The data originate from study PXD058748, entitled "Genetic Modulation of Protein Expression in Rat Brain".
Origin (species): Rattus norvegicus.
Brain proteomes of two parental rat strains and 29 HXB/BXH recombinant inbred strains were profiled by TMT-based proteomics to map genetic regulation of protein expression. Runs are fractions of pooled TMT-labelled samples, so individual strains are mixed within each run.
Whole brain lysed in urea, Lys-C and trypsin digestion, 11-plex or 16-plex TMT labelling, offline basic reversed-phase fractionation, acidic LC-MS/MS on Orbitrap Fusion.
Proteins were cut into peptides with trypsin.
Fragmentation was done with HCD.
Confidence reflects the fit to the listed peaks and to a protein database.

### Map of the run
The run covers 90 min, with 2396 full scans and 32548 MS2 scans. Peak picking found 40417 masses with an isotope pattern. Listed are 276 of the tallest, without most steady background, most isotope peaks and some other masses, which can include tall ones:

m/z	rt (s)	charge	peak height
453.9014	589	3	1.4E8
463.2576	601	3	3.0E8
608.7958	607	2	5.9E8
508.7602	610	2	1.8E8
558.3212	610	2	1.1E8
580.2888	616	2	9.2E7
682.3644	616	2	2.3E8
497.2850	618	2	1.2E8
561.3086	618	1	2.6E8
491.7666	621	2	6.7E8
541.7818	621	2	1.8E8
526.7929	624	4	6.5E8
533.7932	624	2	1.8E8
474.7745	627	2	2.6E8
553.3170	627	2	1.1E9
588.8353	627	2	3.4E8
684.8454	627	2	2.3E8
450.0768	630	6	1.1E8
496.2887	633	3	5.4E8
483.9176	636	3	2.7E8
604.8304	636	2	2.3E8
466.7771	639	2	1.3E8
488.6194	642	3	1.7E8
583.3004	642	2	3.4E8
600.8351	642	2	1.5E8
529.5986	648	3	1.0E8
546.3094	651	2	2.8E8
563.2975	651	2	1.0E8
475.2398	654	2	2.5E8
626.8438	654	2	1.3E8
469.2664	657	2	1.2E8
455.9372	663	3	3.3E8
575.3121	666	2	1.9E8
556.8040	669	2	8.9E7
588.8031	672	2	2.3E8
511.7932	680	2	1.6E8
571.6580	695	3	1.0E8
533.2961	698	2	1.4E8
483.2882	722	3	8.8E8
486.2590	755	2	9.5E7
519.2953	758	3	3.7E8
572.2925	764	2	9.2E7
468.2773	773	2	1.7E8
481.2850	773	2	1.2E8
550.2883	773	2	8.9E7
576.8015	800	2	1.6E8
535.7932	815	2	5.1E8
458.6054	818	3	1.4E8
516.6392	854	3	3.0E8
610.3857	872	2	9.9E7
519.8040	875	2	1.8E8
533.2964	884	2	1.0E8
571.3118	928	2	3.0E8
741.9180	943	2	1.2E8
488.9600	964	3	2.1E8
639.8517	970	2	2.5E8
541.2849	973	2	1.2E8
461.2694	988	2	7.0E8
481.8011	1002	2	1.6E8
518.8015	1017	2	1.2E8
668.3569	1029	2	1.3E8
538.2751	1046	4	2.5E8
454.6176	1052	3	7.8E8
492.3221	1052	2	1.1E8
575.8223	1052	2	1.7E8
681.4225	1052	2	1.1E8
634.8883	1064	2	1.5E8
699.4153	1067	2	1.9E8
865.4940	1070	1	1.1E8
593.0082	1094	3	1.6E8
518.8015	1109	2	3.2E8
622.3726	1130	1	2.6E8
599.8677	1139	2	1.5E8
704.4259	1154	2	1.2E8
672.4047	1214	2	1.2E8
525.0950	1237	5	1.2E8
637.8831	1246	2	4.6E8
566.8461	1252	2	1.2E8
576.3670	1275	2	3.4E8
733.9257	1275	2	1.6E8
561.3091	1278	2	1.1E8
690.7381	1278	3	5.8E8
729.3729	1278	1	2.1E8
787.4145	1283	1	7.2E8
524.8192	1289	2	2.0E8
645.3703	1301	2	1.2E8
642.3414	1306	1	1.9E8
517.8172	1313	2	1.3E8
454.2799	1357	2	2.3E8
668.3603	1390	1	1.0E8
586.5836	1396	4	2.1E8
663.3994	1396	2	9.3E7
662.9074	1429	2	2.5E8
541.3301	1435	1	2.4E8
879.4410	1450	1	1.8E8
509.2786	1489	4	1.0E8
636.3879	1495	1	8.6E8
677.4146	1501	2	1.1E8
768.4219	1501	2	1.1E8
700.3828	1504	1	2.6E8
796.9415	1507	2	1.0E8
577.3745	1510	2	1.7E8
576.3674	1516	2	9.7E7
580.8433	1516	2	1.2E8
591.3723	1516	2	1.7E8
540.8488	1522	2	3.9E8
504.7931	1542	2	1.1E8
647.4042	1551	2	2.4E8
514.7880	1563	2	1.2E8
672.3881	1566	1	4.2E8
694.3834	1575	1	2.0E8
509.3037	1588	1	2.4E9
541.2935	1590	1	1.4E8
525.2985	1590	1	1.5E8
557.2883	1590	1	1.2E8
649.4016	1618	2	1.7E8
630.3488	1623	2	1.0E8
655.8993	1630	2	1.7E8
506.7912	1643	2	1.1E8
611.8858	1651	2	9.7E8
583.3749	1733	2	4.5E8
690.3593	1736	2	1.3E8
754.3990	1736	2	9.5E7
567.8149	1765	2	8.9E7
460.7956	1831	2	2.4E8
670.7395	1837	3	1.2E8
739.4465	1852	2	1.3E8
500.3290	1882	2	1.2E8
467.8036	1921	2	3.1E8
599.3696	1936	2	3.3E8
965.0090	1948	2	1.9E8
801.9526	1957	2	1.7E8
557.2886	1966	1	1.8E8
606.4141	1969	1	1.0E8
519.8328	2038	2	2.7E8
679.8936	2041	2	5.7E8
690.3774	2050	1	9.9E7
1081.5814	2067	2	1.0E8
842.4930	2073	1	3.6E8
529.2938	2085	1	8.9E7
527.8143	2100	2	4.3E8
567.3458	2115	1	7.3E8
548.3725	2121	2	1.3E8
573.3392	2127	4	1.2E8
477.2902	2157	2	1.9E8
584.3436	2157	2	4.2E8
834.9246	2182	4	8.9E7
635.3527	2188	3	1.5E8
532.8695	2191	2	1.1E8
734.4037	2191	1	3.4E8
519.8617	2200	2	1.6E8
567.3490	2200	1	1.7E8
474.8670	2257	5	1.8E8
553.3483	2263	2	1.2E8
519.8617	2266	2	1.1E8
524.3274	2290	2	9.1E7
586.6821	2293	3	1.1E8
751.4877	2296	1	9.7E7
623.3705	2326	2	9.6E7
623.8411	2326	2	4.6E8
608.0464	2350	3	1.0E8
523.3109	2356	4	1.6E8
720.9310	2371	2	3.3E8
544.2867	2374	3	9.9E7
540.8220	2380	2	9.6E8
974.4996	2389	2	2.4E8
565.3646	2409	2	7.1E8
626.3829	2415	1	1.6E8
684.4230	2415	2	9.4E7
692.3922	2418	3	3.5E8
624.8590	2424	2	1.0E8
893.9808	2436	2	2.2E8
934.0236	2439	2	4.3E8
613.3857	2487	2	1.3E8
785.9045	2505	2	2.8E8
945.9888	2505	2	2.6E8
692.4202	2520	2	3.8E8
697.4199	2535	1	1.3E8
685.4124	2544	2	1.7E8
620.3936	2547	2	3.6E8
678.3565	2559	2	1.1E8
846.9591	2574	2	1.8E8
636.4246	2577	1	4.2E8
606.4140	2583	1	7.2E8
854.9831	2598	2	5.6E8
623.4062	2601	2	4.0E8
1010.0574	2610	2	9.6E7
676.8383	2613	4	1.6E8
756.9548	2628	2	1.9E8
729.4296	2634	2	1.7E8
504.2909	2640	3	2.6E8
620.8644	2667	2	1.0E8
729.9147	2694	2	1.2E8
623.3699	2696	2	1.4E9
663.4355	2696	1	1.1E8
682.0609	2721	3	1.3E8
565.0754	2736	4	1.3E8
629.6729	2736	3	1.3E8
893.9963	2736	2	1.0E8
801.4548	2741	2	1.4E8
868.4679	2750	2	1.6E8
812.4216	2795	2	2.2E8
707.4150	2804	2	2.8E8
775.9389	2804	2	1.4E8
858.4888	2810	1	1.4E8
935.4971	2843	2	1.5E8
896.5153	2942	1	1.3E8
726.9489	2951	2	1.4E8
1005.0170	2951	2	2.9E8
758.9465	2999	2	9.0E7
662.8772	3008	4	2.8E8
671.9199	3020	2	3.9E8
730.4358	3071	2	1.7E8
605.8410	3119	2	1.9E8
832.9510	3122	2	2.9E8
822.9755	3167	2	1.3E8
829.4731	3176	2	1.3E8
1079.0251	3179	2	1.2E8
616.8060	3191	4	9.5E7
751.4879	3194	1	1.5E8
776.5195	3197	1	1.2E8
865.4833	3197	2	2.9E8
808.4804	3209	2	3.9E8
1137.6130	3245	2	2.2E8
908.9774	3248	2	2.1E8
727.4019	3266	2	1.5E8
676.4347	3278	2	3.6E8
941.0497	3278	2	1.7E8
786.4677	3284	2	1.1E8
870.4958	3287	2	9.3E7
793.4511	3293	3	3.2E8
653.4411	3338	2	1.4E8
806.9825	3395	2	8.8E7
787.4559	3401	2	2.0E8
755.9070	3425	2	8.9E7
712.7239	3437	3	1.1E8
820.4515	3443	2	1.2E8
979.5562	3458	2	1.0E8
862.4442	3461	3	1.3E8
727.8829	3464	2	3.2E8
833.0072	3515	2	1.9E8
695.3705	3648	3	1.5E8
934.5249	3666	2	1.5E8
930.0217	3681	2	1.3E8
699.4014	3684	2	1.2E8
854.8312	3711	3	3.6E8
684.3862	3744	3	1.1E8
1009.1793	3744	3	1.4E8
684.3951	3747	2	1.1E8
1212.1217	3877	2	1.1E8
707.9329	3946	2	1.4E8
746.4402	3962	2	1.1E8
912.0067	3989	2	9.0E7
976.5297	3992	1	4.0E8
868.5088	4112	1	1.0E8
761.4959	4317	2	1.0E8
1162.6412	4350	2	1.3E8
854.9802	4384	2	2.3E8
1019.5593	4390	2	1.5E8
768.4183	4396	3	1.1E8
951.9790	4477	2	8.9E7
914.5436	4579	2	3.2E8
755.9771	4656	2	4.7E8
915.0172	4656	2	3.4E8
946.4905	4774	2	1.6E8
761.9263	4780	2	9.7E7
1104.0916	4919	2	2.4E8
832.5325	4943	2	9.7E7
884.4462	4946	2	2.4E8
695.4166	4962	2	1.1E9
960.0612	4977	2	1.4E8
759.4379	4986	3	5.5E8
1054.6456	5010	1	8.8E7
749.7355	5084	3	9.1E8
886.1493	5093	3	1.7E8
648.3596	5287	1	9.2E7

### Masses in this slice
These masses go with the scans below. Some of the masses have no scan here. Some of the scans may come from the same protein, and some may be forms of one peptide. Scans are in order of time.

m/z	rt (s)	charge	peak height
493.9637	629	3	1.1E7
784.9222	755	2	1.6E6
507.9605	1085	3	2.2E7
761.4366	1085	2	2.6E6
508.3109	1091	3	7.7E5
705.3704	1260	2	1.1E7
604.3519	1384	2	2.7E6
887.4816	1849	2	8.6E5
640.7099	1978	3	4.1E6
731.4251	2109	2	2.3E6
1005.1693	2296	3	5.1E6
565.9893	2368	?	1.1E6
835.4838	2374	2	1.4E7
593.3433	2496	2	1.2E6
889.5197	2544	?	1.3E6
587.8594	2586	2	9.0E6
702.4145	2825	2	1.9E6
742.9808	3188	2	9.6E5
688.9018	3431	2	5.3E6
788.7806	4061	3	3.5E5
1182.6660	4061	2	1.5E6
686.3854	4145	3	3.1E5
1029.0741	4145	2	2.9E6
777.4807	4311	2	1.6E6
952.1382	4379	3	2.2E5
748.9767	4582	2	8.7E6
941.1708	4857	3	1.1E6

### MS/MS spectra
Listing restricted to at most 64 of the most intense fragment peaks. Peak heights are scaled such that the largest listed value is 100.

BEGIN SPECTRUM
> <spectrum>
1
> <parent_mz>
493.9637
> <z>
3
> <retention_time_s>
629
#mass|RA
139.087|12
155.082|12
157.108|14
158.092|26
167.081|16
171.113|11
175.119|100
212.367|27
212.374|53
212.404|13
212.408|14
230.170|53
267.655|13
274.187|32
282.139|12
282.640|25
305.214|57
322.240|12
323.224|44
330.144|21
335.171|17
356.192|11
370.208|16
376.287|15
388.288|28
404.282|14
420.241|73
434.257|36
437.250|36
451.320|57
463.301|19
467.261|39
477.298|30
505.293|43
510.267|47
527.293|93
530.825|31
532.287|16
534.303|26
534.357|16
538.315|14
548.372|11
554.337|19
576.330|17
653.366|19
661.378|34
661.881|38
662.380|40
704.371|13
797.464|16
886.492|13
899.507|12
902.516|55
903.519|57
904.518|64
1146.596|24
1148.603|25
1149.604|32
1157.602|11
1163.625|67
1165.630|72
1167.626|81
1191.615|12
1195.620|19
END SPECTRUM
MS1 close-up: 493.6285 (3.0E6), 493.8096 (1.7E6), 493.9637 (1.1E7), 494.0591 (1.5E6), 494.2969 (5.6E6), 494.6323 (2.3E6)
Fragment annotation: y1 +R (175.12); y5 (527.29); y7^2 +TK[+304.2071] (530.83); b1 +[+304.2071]-D (420.24); b3^2 +TK[+304.2071] (477.30); b5^2 +PG (554.34); y1-H2O (157.11); y1-NH3 (158.09); y3-NH3 (356.19); y5-NH3 (510.27); intact tag (305.21)
Peptide call: [+304.2071]-DTK[+304.2071]PGPTR (55%) / anything else (45%)
From: Microtubule-associated protein 1S (Map1s, P0C5W1), if the peptide is right

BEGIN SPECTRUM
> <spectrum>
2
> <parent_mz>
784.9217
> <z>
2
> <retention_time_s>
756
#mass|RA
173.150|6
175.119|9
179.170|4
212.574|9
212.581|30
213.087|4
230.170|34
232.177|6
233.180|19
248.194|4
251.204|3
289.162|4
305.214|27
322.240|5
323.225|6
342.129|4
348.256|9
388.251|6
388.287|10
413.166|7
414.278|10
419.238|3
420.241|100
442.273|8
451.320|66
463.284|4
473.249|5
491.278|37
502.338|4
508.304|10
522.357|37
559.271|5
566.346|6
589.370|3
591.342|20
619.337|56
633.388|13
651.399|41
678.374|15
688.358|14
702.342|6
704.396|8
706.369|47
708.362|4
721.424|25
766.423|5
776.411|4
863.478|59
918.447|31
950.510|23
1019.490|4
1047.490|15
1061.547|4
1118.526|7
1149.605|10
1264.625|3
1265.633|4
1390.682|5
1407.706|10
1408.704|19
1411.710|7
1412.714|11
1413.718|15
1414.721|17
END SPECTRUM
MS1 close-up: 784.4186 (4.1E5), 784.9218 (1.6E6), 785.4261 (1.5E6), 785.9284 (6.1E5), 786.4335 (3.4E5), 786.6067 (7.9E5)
Fragment annotation: y1 +K[+304.2071] (451.32); y2 +A (522.36); y3 +E (651.40); y4 +D (766.42); y5 +P (863.48); y6 +S (950.51); y8 +AQ (1149.61); b1 +[+304.2071]-D (420.24); b2 +A (491.28); b3 +Q (619.34); b4 +S (706.37); b6 +PD (918.45); b7 +E (1047.49); b8 +A (1118.53); y3-H2O (633.39); y7-NH3 (1061.55); b4-H2O (688.36); a2 (463.28); a3 (591.34); a4 (678.37); a7 (1019.49); precursor-NH3^2 (776.41); int PD (213.09); int PDE (342.13); int PDEA (413.17); intact tag (305.21)
Peptide call: [+304.2071]-DAQSPDEAK[+304.2071] (99%)
From: Sister chromatid cohesion protein PDS5 homolog A (Pds5a, A4L9P7)

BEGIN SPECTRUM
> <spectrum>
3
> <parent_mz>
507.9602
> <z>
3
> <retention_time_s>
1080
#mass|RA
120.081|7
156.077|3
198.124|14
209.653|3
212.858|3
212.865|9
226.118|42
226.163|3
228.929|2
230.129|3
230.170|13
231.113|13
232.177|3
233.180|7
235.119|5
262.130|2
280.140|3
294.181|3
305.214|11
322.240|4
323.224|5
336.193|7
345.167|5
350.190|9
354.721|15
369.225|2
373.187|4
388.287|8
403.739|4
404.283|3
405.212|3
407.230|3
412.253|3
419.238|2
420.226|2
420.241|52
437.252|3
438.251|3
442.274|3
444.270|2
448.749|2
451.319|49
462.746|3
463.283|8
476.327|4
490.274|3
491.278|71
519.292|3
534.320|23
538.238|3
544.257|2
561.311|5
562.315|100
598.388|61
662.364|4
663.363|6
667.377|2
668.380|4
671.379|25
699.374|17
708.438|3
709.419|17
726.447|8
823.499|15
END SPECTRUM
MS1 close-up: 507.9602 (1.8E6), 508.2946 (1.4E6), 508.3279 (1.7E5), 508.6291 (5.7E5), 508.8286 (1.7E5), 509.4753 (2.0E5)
Fragment annotation: y1 +K[+304.2071] (451.32); y1^2 (226.16); y2 +F (598.39); y3 +Q (726.45); y4 +P (823.50); y4^2 (412.25); b1 +[+304.2071]-D (420.24); b2 +A (491.28); b3 +A (562.32); b4 +H (699.37); b4^2 (350.19); b6^2 +PQ (462.75); y3-H2O (708.44); y3-NH3 (709.42); y4-NH3^2 (403.74); a2 (463.28); a3 (534.32); a4 (671.38); int PQ-CO (198.12); int PQ (226.12); int HP (235.12); int AAH (280.14); int PQF (373.19); imm. F (120.08); intact tag (305.21)
Peptide call: [+304.2071]-DAAHPQFK[+304.2071] (99%)
From: Isochorismatase domain-containing protein 2 (Isoc2, Q5U3Z3)

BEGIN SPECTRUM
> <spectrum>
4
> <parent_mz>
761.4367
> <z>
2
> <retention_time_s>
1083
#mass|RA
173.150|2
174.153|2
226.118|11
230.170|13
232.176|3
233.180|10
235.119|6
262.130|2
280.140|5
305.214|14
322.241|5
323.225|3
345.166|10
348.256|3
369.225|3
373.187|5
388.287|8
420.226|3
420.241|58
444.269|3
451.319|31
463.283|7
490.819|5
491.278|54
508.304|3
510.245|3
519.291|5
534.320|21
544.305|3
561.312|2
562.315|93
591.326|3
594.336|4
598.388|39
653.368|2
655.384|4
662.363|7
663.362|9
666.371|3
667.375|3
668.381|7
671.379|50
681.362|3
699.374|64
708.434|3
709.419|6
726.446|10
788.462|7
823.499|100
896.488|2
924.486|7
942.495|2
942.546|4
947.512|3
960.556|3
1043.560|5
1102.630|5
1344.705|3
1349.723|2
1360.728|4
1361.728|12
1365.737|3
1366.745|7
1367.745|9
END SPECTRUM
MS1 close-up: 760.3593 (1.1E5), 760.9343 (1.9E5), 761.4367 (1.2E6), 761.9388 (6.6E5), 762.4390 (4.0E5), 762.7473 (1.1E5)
Same neutral mass as scan 3, at another charge and at about the same time. The peaks in common include that scan's b1, b2, b3, b4, y1, y2, y3 and y4.
Fragment annotation: y1 +K[+304.2071] (451.32); y2 +F (598.39); y3 +Q (726.45); y4 +P (823.50); y5 +H (960.56); y7 +AA (1102.63); b1 +[+304.2071]-D (420.24); b2 +A (491.28); b3 +A (562.32); b4 +H (699.37); b6 +PQ (924.49); y3-H2O (708.43); y3-NH3 (709.42); b3-H2O (544.31); b4-H2O (681.36); a2 (463.28); a3 (534.32); a4 (671.38); a6 (896.49); int PQ (226.12); int HP (235.12); int AAH (280.14); int PQF (373.19); int HPQF (510.25); intact tag (305.21)
Peptide call: [+304.2071]-DAAHPQFK[+304.2071] (99%)
From: Isochorismatase domain-containing protein 2 (Isoc2, Q5U3Z3)

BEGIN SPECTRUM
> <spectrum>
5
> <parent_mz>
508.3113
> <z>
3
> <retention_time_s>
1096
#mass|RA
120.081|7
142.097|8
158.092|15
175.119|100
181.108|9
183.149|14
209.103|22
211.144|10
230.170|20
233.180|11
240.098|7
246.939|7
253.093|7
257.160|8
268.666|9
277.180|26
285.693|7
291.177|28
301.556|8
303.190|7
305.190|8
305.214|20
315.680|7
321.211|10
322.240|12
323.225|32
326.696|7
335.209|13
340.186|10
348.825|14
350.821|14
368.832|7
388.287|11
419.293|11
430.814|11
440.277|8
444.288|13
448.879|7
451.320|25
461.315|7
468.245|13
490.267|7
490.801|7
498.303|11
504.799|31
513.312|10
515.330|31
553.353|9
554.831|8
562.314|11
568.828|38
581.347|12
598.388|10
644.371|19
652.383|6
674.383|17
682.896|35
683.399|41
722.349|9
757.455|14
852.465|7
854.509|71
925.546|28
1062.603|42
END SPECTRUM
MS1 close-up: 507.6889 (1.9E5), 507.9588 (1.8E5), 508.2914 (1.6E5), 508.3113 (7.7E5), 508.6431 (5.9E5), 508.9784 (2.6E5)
Fragment annotation: y1 +R (175.12); y4 +QLV (515.33); y5 +E (644.37); y6 +L (757.46); y7 +P (854.51); y8 +A (925.55); y9 +H (1062.60); b1 +[+304.2071]-R (461.32); b3^2 +HA (335.21); b5^2 +PL (440.28); b6^2 +E (504.80); b7^2 +Q (568.83); y1-NH3 (158.09); y2-NH3 (257.16); y4-NH3 (498.30); b2-NH3 (581.35); b2-NH3^2 (291.18); b3-NH3 (652.38); b3-NH3^2 (326.70); int HA-CO (181.11); int PL-CO (183.15); int HA (209.10); int PL (211.14); int PLE (340.19); int PLEQ (468.25); intact tag (305.21)
Peptide call: [+304.2071]-RHAPLEQLVR (99%)
From: Numb-like protein (Numbl, A1L1I3)

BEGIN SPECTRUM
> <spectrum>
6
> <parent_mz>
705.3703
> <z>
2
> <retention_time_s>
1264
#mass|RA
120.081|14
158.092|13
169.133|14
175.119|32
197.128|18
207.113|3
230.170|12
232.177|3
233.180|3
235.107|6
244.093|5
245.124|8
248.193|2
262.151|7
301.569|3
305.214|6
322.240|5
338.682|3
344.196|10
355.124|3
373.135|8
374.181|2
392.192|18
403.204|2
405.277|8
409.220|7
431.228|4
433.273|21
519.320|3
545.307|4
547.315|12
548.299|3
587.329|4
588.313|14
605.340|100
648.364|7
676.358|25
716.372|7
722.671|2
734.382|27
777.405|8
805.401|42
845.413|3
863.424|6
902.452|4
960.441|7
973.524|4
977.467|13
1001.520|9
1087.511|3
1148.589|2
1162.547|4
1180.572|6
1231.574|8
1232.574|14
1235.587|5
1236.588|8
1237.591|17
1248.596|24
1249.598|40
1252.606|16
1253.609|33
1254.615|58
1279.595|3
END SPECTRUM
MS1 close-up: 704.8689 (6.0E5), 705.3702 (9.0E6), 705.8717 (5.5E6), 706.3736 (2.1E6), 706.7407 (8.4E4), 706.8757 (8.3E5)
Fragment annotation: y1 +R (175.12); y2 +S (262.15); y3 +F (409.22); y5 +PV (605.34); y6 +E (734.38); y7 +E (863.42); y8 +N (977.47); b1 +[+304.2071]-Q (433.27); b2 +N (547.32); b3 +E (676.36); b4 +E (805.40); b5 +P (902.45); b6 +V (1001.52); b7 +F (1148.59); y1-NH3 (158.09); y2-NH3 (245.12); y3-NH3 (392.19); y5-H2O (587.33); y5-NH3 (588.31); y6-H2O (716.37); y7-H2O (845.41); y8-NH3 (960.44); a1 (405.28); a2 (519.32); a3 (648.36); a4 (777.41); a6 (973.52); int PV-CO (169.13); int PV (197.13); int FS-CO (207.11); int FS (235.11); int NE (244.09); int PVF (344.20); int NEE-H2O (355.12); int NEE (373.14); int PVFS (431.23); imm. F (120.08); intact tag (305.21)
Peptide call: [+304.2071]-QNEEPVFSR (99%)
From: Inactive dipeptidyl peptidase 10 (Dpp10, Q6Q629)

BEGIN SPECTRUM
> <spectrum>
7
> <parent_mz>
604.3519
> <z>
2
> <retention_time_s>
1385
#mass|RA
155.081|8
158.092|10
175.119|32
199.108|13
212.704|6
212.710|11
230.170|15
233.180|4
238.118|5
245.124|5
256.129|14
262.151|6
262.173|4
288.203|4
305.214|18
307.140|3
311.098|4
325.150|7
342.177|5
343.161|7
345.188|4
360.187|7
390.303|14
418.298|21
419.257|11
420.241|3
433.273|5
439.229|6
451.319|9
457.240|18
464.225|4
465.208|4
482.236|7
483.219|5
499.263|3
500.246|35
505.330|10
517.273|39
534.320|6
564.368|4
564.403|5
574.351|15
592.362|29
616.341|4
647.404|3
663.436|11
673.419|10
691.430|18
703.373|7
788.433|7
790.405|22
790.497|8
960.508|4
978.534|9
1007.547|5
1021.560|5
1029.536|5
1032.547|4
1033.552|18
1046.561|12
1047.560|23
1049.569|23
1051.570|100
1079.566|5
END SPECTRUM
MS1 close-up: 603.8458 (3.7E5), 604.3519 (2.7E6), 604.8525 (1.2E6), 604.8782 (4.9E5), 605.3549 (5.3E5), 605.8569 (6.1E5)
Fragment annotation: y1 +R (175.12); y2 +S (262.15); y5 +PGT (517.27); y6 +V (616.34); y7 +S (703.37); y8 +S (790.41); b1 +[+304.2071]-I (418.30); b2 +S (505.33); b3 +S (592.36); b4 +V (691.43); y1-NH3 (158.09); y2-NH3 (245.12); y3-H2O (345.19); y5-H2O (499.26); y5-NH3 (500.25); b3-H2O (574.35); b4-H2O (673.42); a1 (390.30); a3 (564.37); a4 (663.44); int PGT-H2O (238.12); int PGT (256.13); int PGTS (343.16); intact tag (305.21)
Peptide call: [+304.2071]-ISSVPGTSR (99%)
From: Protein bassoon (Bsn, O88778)

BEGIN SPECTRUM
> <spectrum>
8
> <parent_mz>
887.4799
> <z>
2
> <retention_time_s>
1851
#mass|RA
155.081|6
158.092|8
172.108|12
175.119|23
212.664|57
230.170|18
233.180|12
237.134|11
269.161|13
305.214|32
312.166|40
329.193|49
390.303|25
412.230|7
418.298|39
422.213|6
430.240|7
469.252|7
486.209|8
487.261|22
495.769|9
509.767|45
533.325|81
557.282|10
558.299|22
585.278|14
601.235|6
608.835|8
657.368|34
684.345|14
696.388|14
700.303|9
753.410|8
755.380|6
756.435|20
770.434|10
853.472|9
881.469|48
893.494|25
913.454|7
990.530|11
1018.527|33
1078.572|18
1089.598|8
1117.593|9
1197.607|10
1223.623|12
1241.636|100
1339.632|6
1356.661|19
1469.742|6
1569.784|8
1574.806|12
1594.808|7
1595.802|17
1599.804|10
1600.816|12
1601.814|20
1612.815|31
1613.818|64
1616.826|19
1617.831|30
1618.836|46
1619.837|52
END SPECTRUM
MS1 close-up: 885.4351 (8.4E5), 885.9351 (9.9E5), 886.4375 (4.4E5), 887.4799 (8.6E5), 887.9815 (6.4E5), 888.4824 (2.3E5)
Fragment annotation: y1 +R (175.12); y3 +PG (329.19); y4 +T (430.24); y5 +G (487.26); y6 +A (558.30); y7 +V (657.37); y8 +V (756.44); y9 +H (893.49); y11 +GQ (1078.57); y12 +Y (1241.64); y13 +D (1356.66); b1 +[+304.2071]-L (418.30); b2 +D (533.33); b3 +Y (696.39); b4 +G (753.41); b5 +Q (881.47); b6 +H (1018.53); b7 +V (1117.59); b8^2 +V (608.84); y1-NH3 (158.09); y3-NH3 (312.17); y4-H2O (412.23); y5-H2O (469.25); y12-H2O (1223.62); y13-NH3 (1339.63); a1 (390.30); a5 (853.47); a6 (990.53); a7 (1089.60); int PG (155.08); int HV (237.13); int GQHV (422.21); int YGQH (486.21); intact tag (305.21)
Peptide call: [+304.2071]-LDYGQHVVAGTPGR (99%)
From: Eukaryotic initiation factor 4A-III (Eif4a3, Q3B8Q2)

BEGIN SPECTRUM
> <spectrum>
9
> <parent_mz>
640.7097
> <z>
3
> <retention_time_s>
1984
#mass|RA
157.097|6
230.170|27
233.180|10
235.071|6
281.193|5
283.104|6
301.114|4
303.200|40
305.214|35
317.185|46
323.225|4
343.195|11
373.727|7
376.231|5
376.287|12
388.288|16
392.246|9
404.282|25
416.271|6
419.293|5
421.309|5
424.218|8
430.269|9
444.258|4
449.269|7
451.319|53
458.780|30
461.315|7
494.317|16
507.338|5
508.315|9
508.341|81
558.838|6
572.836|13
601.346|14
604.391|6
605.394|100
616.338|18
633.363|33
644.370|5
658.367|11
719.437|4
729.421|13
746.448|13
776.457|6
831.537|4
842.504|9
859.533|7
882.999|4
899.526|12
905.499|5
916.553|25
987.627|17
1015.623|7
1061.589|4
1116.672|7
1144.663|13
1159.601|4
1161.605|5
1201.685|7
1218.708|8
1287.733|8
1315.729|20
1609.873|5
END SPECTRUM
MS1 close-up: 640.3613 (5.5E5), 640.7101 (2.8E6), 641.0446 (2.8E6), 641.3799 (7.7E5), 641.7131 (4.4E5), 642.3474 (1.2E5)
Fragment annotation: y1 +K[+304.2071] (451.32); y2 +G (508.34); y3 +P (605.39); y3^2 (303.20); y4 +N (719.44); y5 +G (776.46); y6 +E (905.50); y8 +GV (1061.59); b1 +[+304.2071]-R (461.32); b3 +GD (633.36); b3^2 (317.19); b4 +I (746.45); b4^2 (373.73); b5 +I (859.53); b5^2 (430.27); b6 +G (916.55); b6^2 (458.78); b7 +V (1015.62); b7^2 (508.32); b8 +E (1144.66); b8^2 (572.84); b9 +G (1201.69); b9^2 (601.35); b10 +N (1315.73); b10^2 (658.37); b3-NH3 (616.34); b4-NH3 (729.42); b5-NH3 (842.50); b6-NH3 (899.53); a5 (831.54); a7 (987.63); a8 (1116.67); a10 (1287.73); int GV (157.10); int EGN-H2O (283.10); int EGN (301.11); intact tag (305.21)
Peptide call: [+304.2071]-RGDIIGVEGNPGK[+304.2071] (99%)
From: Lysine--tRNA ligase (Kars1, Q5XIM7)

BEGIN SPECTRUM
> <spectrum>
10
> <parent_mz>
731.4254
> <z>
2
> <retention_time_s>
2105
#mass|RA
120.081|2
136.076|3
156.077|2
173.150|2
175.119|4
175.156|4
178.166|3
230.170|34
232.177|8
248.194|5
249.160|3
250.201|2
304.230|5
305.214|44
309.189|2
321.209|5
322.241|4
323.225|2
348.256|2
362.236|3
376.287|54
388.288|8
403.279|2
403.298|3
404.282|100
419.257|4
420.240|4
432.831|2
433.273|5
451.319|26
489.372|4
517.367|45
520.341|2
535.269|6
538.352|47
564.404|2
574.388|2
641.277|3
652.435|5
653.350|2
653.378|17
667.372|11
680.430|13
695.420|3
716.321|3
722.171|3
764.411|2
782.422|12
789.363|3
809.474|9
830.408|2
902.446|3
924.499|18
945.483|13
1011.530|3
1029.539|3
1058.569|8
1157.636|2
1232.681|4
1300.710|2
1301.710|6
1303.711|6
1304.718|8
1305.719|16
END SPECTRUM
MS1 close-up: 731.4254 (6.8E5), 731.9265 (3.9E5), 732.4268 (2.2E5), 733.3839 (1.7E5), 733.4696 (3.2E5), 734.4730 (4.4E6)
Fragment annotation: y1 +K[+304.2071] (451.32); y2 +S (538.35); y3 +D (653.38); y4 +E (782.42); y5 +Y (945.48); y6 +I (1058.57); b1 +[+304.2071]-V (404.28); b2 +I (517.37); b3 +Y (680.43); b4 +E (809.47); b5 +D (924.50); b6 +S (1011.53); y2-H2O (520.34); y4-H2O (764.41); a1 (376.29); a2 (489.37); a3 (652.44); imm. Y (136.08); intact tag (305.21)
Peptide call: [+304.2071]-VIYEDSK[+304.2071] (99%)
From: RCG36607 (rCG_36607, A6JSE0)

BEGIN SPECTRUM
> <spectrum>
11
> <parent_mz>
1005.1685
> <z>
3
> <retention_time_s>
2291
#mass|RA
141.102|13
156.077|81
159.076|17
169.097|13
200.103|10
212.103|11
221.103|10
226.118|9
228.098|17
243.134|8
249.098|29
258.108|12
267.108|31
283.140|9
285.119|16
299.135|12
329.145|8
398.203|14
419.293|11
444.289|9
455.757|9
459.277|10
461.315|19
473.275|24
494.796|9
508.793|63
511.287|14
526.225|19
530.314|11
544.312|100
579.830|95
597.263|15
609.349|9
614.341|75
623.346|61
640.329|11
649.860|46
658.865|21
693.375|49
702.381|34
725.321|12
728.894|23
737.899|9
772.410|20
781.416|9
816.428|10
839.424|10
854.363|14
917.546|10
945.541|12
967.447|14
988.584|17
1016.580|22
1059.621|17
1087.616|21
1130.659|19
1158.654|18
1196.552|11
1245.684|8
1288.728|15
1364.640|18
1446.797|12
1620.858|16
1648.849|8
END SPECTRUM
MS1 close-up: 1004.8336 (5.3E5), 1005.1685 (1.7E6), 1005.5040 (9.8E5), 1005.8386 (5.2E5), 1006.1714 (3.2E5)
Fragment annotation: b6 (988.58); y9-NH3^2 (597.26)
Peptide call: [+304.2071]-IETQLVVGAC[+57.0215]WQGGDLHM[+15.9949]TQFFR (60%) / [+304.2071]-RHNRTHTGENLYEC[+57.0215]NQC[+57.0215]SK[+304.2071] at M+1 (5%) / anything else (35%)
Different peptides fit this precursor.
From: Calsyntenin-1 (Clstn1, Q6Q0N0), if the peptide is right

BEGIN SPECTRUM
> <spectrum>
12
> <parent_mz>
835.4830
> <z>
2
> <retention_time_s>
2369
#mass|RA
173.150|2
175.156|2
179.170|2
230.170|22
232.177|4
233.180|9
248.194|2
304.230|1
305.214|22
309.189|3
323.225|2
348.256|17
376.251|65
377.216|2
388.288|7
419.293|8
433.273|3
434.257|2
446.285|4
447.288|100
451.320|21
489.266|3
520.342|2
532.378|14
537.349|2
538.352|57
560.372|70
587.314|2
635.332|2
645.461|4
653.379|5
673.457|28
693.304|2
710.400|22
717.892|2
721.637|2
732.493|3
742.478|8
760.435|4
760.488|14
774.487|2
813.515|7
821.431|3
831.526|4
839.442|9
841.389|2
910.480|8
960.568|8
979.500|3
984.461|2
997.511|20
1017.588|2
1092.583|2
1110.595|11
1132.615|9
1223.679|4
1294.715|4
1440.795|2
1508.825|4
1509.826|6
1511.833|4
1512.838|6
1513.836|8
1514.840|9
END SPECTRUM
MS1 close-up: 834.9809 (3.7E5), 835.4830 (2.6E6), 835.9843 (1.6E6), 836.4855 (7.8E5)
Fragment annotation: y1 +K[+304.2071] (451.32); y2 +S (538.35); y3 +D (653.38); y4 +G (710.40); y5 +E (839.44); y6 +A (910.48); y7 +S (997.51); y8 +I (1110.60); y9 +I (1223.68); y10 +A (1294.72); b1 +[+304.2071]-A (376.25); b2 +A (447.29); b3 +I (560.37); b4 +I (673.46); b5 +S (760.49); b6 +A (831.53); b7 +E (960.57); b8 +G (1017.59); b9 +D (1132.62); y2-H2O (520.34); y5-H2O (821.43); y7-H2O (979.50); y8-H2O (1092.58); b5-H2O (742.48); b6-H2O (813.52); a1 (348.26); a2 (419.29); a3 (532.38); a4 (645.46); a5 (732.49); intact tag (305.21)
Peptide call: [+304.2071]-AAIISAEGDSK[+304.2071] (99%)
From: Prohibitin 1 (Phb1, P67779)

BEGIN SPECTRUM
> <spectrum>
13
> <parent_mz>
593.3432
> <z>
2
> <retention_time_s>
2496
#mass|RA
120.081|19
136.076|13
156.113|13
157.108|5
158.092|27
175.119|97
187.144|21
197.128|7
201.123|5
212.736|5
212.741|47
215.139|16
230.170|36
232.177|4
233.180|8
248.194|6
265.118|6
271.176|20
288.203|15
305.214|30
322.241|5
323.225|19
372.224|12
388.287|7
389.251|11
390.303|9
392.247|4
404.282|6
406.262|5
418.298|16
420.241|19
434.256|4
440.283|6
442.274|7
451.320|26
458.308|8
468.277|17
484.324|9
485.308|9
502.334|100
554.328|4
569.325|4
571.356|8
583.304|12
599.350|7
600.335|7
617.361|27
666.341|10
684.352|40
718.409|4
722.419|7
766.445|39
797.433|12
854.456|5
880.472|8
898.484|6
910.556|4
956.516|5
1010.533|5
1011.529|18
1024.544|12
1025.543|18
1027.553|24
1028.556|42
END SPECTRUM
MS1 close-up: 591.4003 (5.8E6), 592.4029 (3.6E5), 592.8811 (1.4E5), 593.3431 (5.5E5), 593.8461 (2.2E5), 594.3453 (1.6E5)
Fragment annotation: y1 +R (175.12); y2 +L (288.20); y3 +T (389.25); y4 +I (502.33); y6 +DT (718.41); b1 +[+304.2071]-Y (468.28); b2 +D (583.30); b3 +T (684.35); b4 +I (797.43); b5 +T (898.48); y1-H2O (157.11); y1-NH3 (158.09); y2-NH3 (271.18); y3-NH3 (372.22); y4-H2O (484.32); y4-NH3 (485.31); b3-H2O (666.34); b5-H2O (880.47); a1 (440.28); int TI-CO (187.14); int TI-H2O (197.13); int TI (215.14); imm. Y (136.08); intact tag (305.21)
Peptide call: [+304.2071]-YDTITLR (60%) / [+304.2071]-YDITTLR (15%) / anything else (25%)
The order of two neighbouring residues is in doubt.

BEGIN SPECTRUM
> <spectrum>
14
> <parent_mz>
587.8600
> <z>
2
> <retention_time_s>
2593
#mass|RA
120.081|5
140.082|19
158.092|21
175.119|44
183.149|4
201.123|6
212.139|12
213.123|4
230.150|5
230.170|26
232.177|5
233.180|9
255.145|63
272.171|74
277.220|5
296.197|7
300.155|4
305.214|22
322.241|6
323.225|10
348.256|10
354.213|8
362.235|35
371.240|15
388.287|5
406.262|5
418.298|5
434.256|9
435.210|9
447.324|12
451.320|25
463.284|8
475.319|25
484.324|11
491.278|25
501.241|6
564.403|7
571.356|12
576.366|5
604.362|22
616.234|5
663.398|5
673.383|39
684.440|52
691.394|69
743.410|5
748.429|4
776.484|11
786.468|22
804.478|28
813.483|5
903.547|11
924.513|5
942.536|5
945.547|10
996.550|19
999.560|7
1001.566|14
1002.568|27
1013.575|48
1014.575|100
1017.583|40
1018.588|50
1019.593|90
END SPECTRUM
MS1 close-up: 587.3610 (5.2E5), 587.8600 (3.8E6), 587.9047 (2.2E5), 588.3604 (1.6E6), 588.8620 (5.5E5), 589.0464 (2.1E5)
Fragment annotation: y1 +R (175.12); y2 +P (272.17); y3 +V (371.24); y4 +I (484.32); y5 +S (571.36); y6 +L (684.44); y7 +E (813.48); b1 +[+304.2071]-G (362.24); b2 +E (491.28); b3 +L (604.36); b4 +S (691.39); b5 +I (804.48); b6 +V (903.55); y1-NH3 (158.09); y2-NH3 (255.15); y3-NH3 (354.21); b4-H2O (673.38); b5-H2O (786.47); a2 (463.28); a3 (576.37); a4 (663.40); a5 (776.48); int LS (201.12); intact tag (305.21)
Peptide call: [+304.2071]-GELSIVPR (99%)
From: Lysine--tRNA ligase (Kars1, Q5XIM7)

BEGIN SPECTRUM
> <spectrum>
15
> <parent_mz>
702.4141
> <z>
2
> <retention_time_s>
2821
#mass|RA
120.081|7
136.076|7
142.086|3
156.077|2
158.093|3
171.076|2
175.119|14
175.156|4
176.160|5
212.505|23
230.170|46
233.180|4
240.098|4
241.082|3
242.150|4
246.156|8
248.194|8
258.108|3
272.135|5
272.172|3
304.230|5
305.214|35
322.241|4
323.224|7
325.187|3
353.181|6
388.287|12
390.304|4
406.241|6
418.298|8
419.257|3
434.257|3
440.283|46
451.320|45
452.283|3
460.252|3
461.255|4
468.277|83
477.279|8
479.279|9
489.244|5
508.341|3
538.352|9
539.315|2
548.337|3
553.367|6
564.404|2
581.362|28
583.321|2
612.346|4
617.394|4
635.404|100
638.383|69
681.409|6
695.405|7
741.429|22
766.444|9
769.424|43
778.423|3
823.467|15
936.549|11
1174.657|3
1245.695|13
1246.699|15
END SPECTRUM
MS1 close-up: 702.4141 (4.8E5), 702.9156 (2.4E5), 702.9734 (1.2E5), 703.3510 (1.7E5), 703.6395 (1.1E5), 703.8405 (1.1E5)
Fragment annotation: y1 +K[+304.2071] (451.32); y2 +S (538.35); y3 +P (635.40); y4 +M (766.44); y5 +G (823.47); y6 +L (936.55); b1 +[+304.2071]-Y (468.28); b2 +L (581.36); b3 +G (638.38); b4 +M (769.42); y3-H2O (617.39); a1 (440.28); a2 (553.37); a4 (741.43); imm. Y (136.08); intact tag (305.21)
Peptide call: [+304.2071]-YLGMPSK[+304.2071] (99%)
From: Inactive dipeptidyl peptidase 10 (Dpp10, Q6Q629)

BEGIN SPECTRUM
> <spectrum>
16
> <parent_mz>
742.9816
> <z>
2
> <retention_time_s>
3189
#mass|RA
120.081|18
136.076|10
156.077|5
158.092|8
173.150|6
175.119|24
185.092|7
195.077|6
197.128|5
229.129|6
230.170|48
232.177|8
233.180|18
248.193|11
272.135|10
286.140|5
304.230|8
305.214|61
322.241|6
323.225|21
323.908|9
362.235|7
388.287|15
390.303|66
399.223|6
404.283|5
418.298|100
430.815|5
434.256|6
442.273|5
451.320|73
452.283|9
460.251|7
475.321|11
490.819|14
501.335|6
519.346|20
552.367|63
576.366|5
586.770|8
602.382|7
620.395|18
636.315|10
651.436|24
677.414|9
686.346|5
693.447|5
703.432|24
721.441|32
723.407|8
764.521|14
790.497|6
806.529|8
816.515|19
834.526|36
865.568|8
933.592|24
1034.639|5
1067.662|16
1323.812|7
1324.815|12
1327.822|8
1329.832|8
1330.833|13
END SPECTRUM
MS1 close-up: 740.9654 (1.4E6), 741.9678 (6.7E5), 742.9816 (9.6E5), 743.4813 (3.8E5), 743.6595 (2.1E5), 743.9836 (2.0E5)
Fragment annotation: y1 +K[+304.2071] (451.32); y2 +T (552.37); y3 +V (651.44); y4 +L (764.52); y5 +T (865.57); y7 +TT (1067.66); b1 +[+304.2071]-I (418.30); b2 +T (519.35); b3 +T (620.40); b4 +T (721.44); b5 +L (834.53); b6 +V (933.59); b7 +T (1034.64); b2-H2O (501.34); b3-H2O (602.38); b4-H2O (703.43); b5-H2O (816.52); a1 (390.30); a4 (693.45); a5 (806.53); intact tag (305.21)
Peptide call: [+304.2071]-ITTTLVTK[+304.2071] (99%)
From: Uncharacterized protein (Spata33, A6IZW5)

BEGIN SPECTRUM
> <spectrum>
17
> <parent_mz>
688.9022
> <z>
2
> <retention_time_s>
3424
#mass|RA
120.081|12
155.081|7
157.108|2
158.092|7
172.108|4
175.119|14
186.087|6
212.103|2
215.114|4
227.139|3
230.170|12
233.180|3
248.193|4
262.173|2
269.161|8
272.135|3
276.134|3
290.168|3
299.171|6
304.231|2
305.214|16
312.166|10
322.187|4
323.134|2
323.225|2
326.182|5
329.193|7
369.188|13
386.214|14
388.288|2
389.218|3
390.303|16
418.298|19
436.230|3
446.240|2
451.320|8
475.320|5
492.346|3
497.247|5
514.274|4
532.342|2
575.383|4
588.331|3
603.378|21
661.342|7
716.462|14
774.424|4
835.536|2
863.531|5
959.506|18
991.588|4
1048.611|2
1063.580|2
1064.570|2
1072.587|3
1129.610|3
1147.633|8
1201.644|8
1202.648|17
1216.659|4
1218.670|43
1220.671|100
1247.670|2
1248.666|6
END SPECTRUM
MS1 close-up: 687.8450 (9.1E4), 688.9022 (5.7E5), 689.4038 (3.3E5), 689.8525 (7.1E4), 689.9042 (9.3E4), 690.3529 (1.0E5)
Fragment annotation: y1 +R (175.12); y3 +PG (329.19); y4 +G (386.21); y5 +Q (514.27); y6 +F (661.34); y7 +L (774.42); y9 +GQ (959.51); b1 +[+304.2071]-I (418.30); b2 +G (475.32); b3 +Q (603.38); b4 +L (716.46); b5 +F (863.53); b6 +Q (991.59); b7 +G (1048.61); y1-H2O (157.11); y1-NH3 (158.09); y2-NH3 (215.11); y3-NH3 (312.17); y4-NH3 (369.19); y5-NH3 (497.25); a1 (390.30); a3 (575.38); a5 (835.54); int GPG (212.10); int GQL (299.17); int QLF (389.22); int GQLF (446.24); imm. F (120.08); intact tag (305.21)
Peptide call: [+304.2071]-IGQLFQGPGR (99%)
From: Protein bassoon (Bsn, O88778)

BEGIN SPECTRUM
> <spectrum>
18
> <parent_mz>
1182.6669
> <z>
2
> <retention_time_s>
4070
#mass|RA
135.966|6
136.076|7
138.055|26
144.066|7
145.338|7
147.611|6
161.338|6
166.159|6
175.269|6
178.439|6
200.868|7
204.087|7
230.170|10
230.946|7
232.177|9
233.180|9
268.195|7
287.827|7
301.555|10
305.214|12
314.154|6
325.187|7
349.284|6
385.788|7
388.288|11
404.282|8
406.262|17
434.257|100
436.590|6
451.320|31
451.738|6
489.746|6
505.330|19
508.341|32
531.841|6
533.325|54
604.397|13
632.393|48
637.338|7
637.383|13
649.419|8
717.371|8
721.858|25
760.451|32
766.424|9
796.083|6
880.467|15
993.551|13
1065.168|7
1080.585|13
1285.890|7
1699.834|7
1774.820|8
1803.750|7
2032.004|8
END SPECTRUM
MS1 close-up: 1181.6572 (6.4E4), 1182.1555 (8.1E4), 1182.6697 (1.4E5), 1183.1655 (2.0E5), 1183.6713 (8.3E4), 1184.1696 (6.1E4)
Fragment annotation: y1 +K[+304.2071] (451.32); y2 +G (508.34); y3 +E (637.38); y4 +E (766.42); y5 +N (880.47); y6 +L (993.55); y7 +S (1080.59); b1 +[+304.2071]-E (434.26); b2 +V (533.33); b3 +V (632.39); b4 +Q (760.45); a1 (406.26); a2 (505.33); a3 (604.40); int PLN (325.19); intact tag (305.21)
Peptide call: [+304.2071]-EVVQSPLNISLNEEGK[+304.2071] (99%)
From: Nucleoprotein TPR (Tpr, F1MA98)

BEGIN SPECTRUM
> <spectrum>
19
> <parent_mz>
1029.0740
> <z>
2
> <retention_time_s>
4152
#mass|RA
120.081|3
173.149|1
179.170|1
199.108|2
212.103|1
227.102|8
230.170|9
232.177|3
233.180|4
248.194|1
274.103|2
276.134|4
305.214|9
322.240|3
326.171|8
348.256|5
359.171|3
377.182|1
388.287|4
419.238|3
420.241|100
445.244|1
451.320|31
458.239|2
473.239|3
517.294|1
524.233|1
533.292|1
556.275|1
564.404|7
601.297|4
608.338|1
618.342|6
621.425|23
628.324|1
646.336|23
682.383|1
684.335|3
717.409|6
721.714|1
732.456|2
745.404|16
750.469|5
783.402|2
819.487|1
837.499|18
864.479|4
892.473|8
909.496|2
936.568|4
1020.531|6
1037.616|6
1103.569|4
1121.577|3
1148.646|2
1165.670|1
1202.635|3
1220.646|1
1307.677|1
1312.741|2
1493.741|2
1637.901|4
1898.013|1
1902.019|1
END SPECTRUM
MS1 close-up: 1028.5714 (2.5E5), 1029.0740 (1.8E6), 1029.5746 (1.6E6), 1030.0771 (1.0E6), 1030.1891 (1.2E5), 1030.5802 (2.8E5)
Fragment annotation: y1 +K[+304.2071] (451.32); y2 +L (564.40); y3 +G (621.43); y4 +E (750.47); y5 +S (837.50); y6 +V (936.57); y7 +T (1037.62); y8 +Q (1165.67); y9 +F (1312.74); y12 +PEV (1637.90); b1 +[+304.2071]-D (420.24); b2 +P (517.29); b3 +E (646.34); b4 +V (745.40); b5 +F (892.47); b6 +Q (1020.53); b7 +T (1121.58); b8 +V (1220.65); b9 +S (1307.68); b11 +EG (1493.74); y4-H2O (732.46); y5-H2O (819.49); y8-NH3 (1148.65); b3-H2O (628.32); b7-H2O (1103.57); b8-H2O (1202.64); a3 (618.34); a4 (717.41); a5 (864.48); int PE-CO (199.11); int PE (227.10); int SEG (274.10); int FQ (276.13); int PEV (326.17); int FQT-H2O (359.17); int FQT (377.18); int PEVF (473.24); int PEVFQ (601.30); imm. F (120.08); intact tag (305.21)
Peptide call: [+304.2071]-DPEVFQTVSEGLK[+304.2071] (99%)
From: EH domain-containing protein 3 (Ehd3, Q8R491)

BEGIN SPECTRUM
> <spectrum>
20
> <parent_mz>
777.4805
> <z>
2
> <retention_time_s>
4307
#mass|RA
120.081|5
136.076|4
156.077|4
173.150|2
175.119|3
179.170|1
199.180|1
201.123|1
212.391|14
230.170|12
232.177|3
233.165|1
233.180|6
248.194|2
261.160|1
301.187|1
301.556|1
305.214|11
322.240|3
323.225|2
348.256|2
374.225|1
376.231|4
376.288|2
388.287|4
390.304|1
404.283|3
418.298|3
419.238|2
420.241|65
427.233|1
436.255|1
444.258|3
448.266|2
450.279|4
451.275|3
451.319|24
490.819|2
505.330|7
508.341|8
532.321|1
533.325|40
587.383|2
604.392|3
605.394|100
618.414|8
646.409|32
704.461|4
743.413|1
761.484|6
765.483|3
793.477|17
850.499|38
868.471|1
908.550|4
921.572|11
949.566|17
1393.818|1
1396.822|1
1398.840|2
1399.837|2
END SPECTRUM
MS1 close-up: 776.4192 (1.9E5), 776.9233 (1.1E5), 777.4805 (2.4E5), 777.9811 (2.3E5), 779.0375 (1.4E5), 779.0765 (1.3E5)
Fragment annotation: y1 +K[+304.2071] (451.32); y2 +G (508.34); y3 +P (605.39); y4 +V (704.46); y5 +G (761.48); y6 +F (908.55); b1 +[+304.2071]-D (420.24); b2 +L (533.33); b3 +L (646.41); b4 +F (793.48); b5 +G (850.50); b6 +V (949.57); y3-H2O (587.38); a2 (505.33); a3 (618.41); a4 (765.48); a6 (921.57); int LF-CO (233.17); int LF (261.16); imm. F (120.08); intact tag (305.21)
Peptide call: [+304.2071]-DLLFGVPGK[+304.2071] (99%)
From: Sterol regulatory element-binding protein cleavage-activating protein (Scap, A2RRU4)

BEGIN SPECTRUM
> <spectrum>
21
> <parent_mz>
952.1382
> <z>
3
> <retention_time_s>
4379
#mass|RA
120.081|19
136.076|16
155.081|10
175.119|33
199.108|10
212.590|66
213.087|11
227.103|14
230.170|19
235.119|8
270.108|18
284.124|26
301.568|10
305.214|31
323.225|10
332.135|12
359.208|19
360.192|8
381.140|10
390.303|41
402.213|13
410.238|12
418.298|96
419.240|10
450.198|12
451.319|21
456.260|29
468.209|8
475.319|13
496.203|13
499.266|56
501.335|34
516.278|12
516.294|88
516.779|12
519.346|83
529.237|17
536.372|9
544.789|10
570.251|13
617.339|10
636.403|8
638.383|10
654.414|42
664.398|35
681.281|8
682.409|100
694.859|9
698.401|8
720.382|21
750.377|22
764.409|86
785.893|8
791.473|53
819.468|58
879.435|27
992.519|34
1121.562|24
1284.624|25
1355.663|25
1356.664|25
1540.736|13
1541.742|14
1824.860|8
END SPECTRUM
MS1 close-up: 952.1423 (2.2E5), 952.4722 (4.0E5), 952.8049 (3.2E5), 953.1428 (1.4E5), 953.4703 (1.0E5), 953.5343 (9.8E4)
Fragment annotation: y1 +R (175.12); y3 +PF (419.24); y4 +P (516.29); y5 +T (617.34); y6 +F (764.41); y7 +D (879.44); y8 +I (992.52); y9 +E (1121.56); y10 +Y (1284.62); y11 +A (1355.66); y13 +GQ (1540.74); b1 +[+304.2071]-I (418.30); b2 +T (519.35); b3 +Y (682.41); b4 +H (819.47); b4^2 (410.24); b6^2 +PD (516.28); b7^2 +G (544.79); b11^2 (750.38); b12^2 +A (785.89); y3-NH3 (402.21); y4-NH3 (499.27); b2-H2O (501.34); b3-H2O (664.40); a1 (390.30); a3 (654.41); a4 (791.47); int GP (155.08); int TP (199.11); int PD (213.09); int PE (227.10); int HP (235.12); int PDG (270.11); int GPE (284.12); int PDGPE (496.20); imm. F (120.08); imm. Y (136.08); intact tag (305.21); b6^2 M+1 (516.78); y11 M+1 (1356.66); y13 M+1 (1541.74)
Peptide call: [+304.2071]-ITYHPDGPEGQAYEIDFTPPFR (99%)
From: Lysine--tRNA ligase (Kars1, Q5XIM7)

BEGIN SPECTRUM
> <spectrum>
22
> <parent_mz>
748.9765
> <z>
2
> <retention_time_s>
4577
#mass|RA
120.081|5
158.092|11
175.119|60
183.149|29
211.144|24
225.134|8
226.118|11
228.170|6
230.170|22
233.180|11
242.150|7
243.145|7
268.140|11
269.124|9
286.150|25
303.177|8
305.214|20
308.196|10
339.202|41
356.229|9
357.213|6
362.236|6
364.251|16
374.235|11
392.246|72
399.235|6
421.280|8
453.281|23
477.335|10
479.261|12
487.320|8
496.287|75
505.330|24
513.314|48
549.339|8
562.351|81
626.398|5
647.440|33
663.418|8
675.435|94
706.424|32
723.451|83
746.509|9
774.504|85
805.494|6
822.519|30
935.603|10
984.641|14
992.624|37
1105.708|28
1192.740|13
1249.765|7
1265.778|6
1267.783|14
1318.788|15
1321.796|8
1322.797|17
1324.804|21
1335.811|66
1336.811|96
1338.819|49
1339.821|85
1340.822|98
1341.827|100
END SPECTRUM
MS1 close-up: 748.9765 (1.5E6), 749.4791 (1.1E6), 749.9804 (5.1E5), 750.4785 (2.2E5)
Fragment annotation: y1 +R (175.12); y2 +Q (303.18); y4 +PL (513.31); y5 +L (626.40); y6 +P (723.45); y7 +V (822.52); y8 +I (935.60); y9 +G (992.62); y10 +L (1105.71); b1 +[+304.2071]-S (392.25); b2 +L (505.33); b3 +G (562.35); b4 +I (675.44); b5 +V (774.50); b7 +PL (984.64); y1-NH3 (158.09); y2-NH3 (286.15); y3-NH3 (399.24); y4-NH3 (496.29); y6-NH3 (706.42); y7-NH3 (805.49); b2-H2O (487.32); a1 (364.25); a2 (477.34); a4 (647.44); a5 (746.51); int PL-CO (183.15); int PL (211.14); int LQ (242.15); int PLP (308.20); int PLQ (339.20); int PLPL (421.28); int PLPLQ (549.34); intact tag (305.21)
Peptide call: [+304.2071]-SLGIVPLPLQR (99%)
From: Microtubule-associated protein 1S (Map1s, P0C5W1)

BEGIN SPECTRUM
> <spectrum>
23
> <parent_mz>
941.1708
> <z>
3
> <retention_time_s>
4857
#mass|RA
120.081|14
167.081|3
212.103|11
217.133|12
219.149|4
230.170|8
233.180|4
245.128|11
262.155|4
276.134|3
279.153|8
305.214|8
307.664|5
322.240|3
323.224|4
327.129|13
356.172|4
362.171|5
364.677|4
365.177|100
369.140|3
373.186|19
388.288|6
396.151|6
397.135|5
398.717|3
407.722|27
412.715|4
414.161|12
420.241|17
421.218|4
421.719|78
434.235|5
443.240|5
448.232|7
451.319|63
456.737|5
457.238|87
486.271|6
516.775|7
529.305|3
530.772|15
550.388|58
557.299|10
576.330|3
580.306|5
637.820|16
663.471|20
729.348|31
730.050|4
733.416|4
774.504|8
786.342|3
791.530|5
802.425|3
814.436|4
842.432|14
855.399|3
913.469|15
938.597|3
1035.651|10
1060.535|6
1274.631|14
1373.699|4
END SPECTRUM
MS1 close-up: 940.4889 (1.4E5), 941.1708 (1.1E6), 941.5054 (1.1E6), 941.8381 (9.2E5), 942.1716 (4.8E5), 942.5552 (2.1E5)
Fragment annotation: y1 +K[+304.2071] (451.32); y2 +V (550.39); y3 +I (663.47); y4 +Q (791.53); y5 +F (938.60); y6 +P (1035.65); b1 +[+304.2071]-D (420.24); b2 +H (557.30); b2^2 (279.15); b3^2 +G (307.66); b4 +D (729.35); b4^2 (365.18); b5 +L (842.43); b5^2 (421.72); b6 +A (913.47); b6^2 (457.24); b7 +F (1060.54); b7^2 (530.77); b8^2 +V (580.31); b9 +D (1274.63); b9^2 (637.82); b10 +V (1373.70); y4-NH3 (774.50); b4-H2O^2 (356.17); b5-H2O^2 (412.72); b6-H2O^2 (448.23); a2 (529.31); a5 (814.44); int PN (212.10); int PF-CO (217.13); int PF (245.13); int FQ (276.13); int PND (327.13); int FVD (362.17); int PFQ (373.19); int PNDS (414.16); int PFQI (486.27); imm. F (120.08); intact tag (305.21)
Peptide call: [+304.2071]-DHGDLAFVDVPNDSPFQIVK[+304.2071] (99%)
From: Arginase-1 (Arg1, P07824)

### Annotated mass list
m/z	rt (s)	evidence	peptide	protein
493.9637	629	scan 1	[+304.2071]-DTK[+304.2071]PGPTR (uncertain)	Map1s, if the peptide is right
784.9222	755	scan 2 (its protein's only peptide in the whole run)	[+304.2071]-DAQSPDEAK[+304.2071]	Pds5a (rests on one peptide)
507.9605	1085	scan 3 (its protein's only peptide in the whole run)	[+304.2071]-DAAHPQFK[+304.2071]	Isoc2 (rests on one peptide)
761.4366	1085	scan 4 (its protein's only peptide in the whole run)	[+304.2071]-DAAHPQFK[+304.2071]	Isoc2 (rests on one peptide)
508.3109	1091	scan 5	[+304.2071]-RHAPLEQLVR	Numbl
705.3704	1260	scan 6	[+304.2071]-QNEEPVFSR	Dpp10
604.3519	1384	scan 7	[+304.2071]-ISSVPGTSR	Bsn
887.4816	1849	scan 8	[+304.2071]-LDYGQHVVAGTPGR	Eif4a3
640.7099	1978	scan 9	[+304.2071]-RGDIIGVEGNPGK[+304.2071]	Kars1
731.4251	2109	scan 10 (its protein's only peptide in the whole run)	[+304.2071]-VIYEDSK[+304.2071]	RCG36607 (A6JSE0) (rests on one peptide)
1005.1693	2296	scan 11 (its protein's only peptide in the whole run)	[+304.2071]-IETQLVVGAC[+57.0215]WQGGDLHM[+15.9949]TQFFR (uncertain)	Clstn1, if the peptide is right (rests on one peptide)
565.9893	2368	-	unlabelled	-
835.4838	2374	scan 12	[+304.2071]-AAIISAEGDSK[+304.2071]	Phb1
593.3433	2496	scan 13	[+304.2071]-YDTITLR (uncertain)	-
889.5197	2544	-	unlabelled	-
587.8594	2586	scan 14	[+304.2071]-GELSIVPR	Kars1
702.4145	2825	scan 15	[+304.2071]-YLGMPSK[+304.2071]	Dpp10
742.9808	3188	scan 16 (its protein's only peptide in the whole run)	[+304.2071]-ITTTLVTK[+304.2071]	Spata33 (rests on one peptide)
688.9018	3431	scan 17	[+304.2071]-IGQLFQGPGR	Bsn
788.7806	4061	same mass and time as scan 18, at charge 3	[+304.2071]-EVVQSPLNISLNEEGK[+304.2071]	Tpr
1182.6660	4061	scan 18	[+304.2071]-EVVQSPLNISLNEEGK[+304.2071]	Tpr
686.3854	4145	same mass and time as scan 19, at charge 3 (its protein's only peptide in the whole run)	[+304.2071]-DPEVFQTVSEGLK[+304.2071]	Ehd3 (rests on one peptide)
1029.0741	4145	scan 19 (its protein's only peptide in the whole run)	[+304.2071]-DPEVFQTVSEGLK[+304.2071]	Ehd3 (rests on one peptide)
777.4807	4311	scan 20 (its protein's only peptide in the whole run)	[+304.2071]-DLLFGVPGK[+304.2071]	Scap (rests on one peptide)
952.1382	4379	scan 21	[+304.2071]-ITYHPDGPEGQAYEIDFTPPFR	Kars1
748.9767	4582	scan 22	[+304.2071]-SLGIVPLPLQR	Map1s
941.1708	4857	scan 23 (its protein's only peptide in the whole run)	[+304.2071]-DHGDLAFVDVPNDSPFQIVK[+304.2071]	Arg1 (rests on one peptide)

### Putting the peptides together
- Scans 6 and 15: 2 peptides of Inactive dipeptidyl peptidase 10 (Dpp10, Q6Q629). These scans cover residues 371-379 and 691-697 of its 796 residues.
- Scans 7 and 17: 2 peptides of Protein bassoon (Bsn, O88778). These scans cover residues 1636-1644 and 1994-2003 of its 3938 residues.
- Scans 9, 14 and 21: 3 peptides of Lysine--tRNA ligase (Kars1, Q5XIM7). These scans cover residues 207-219, 223-230 and 400-421 of its 626 residues.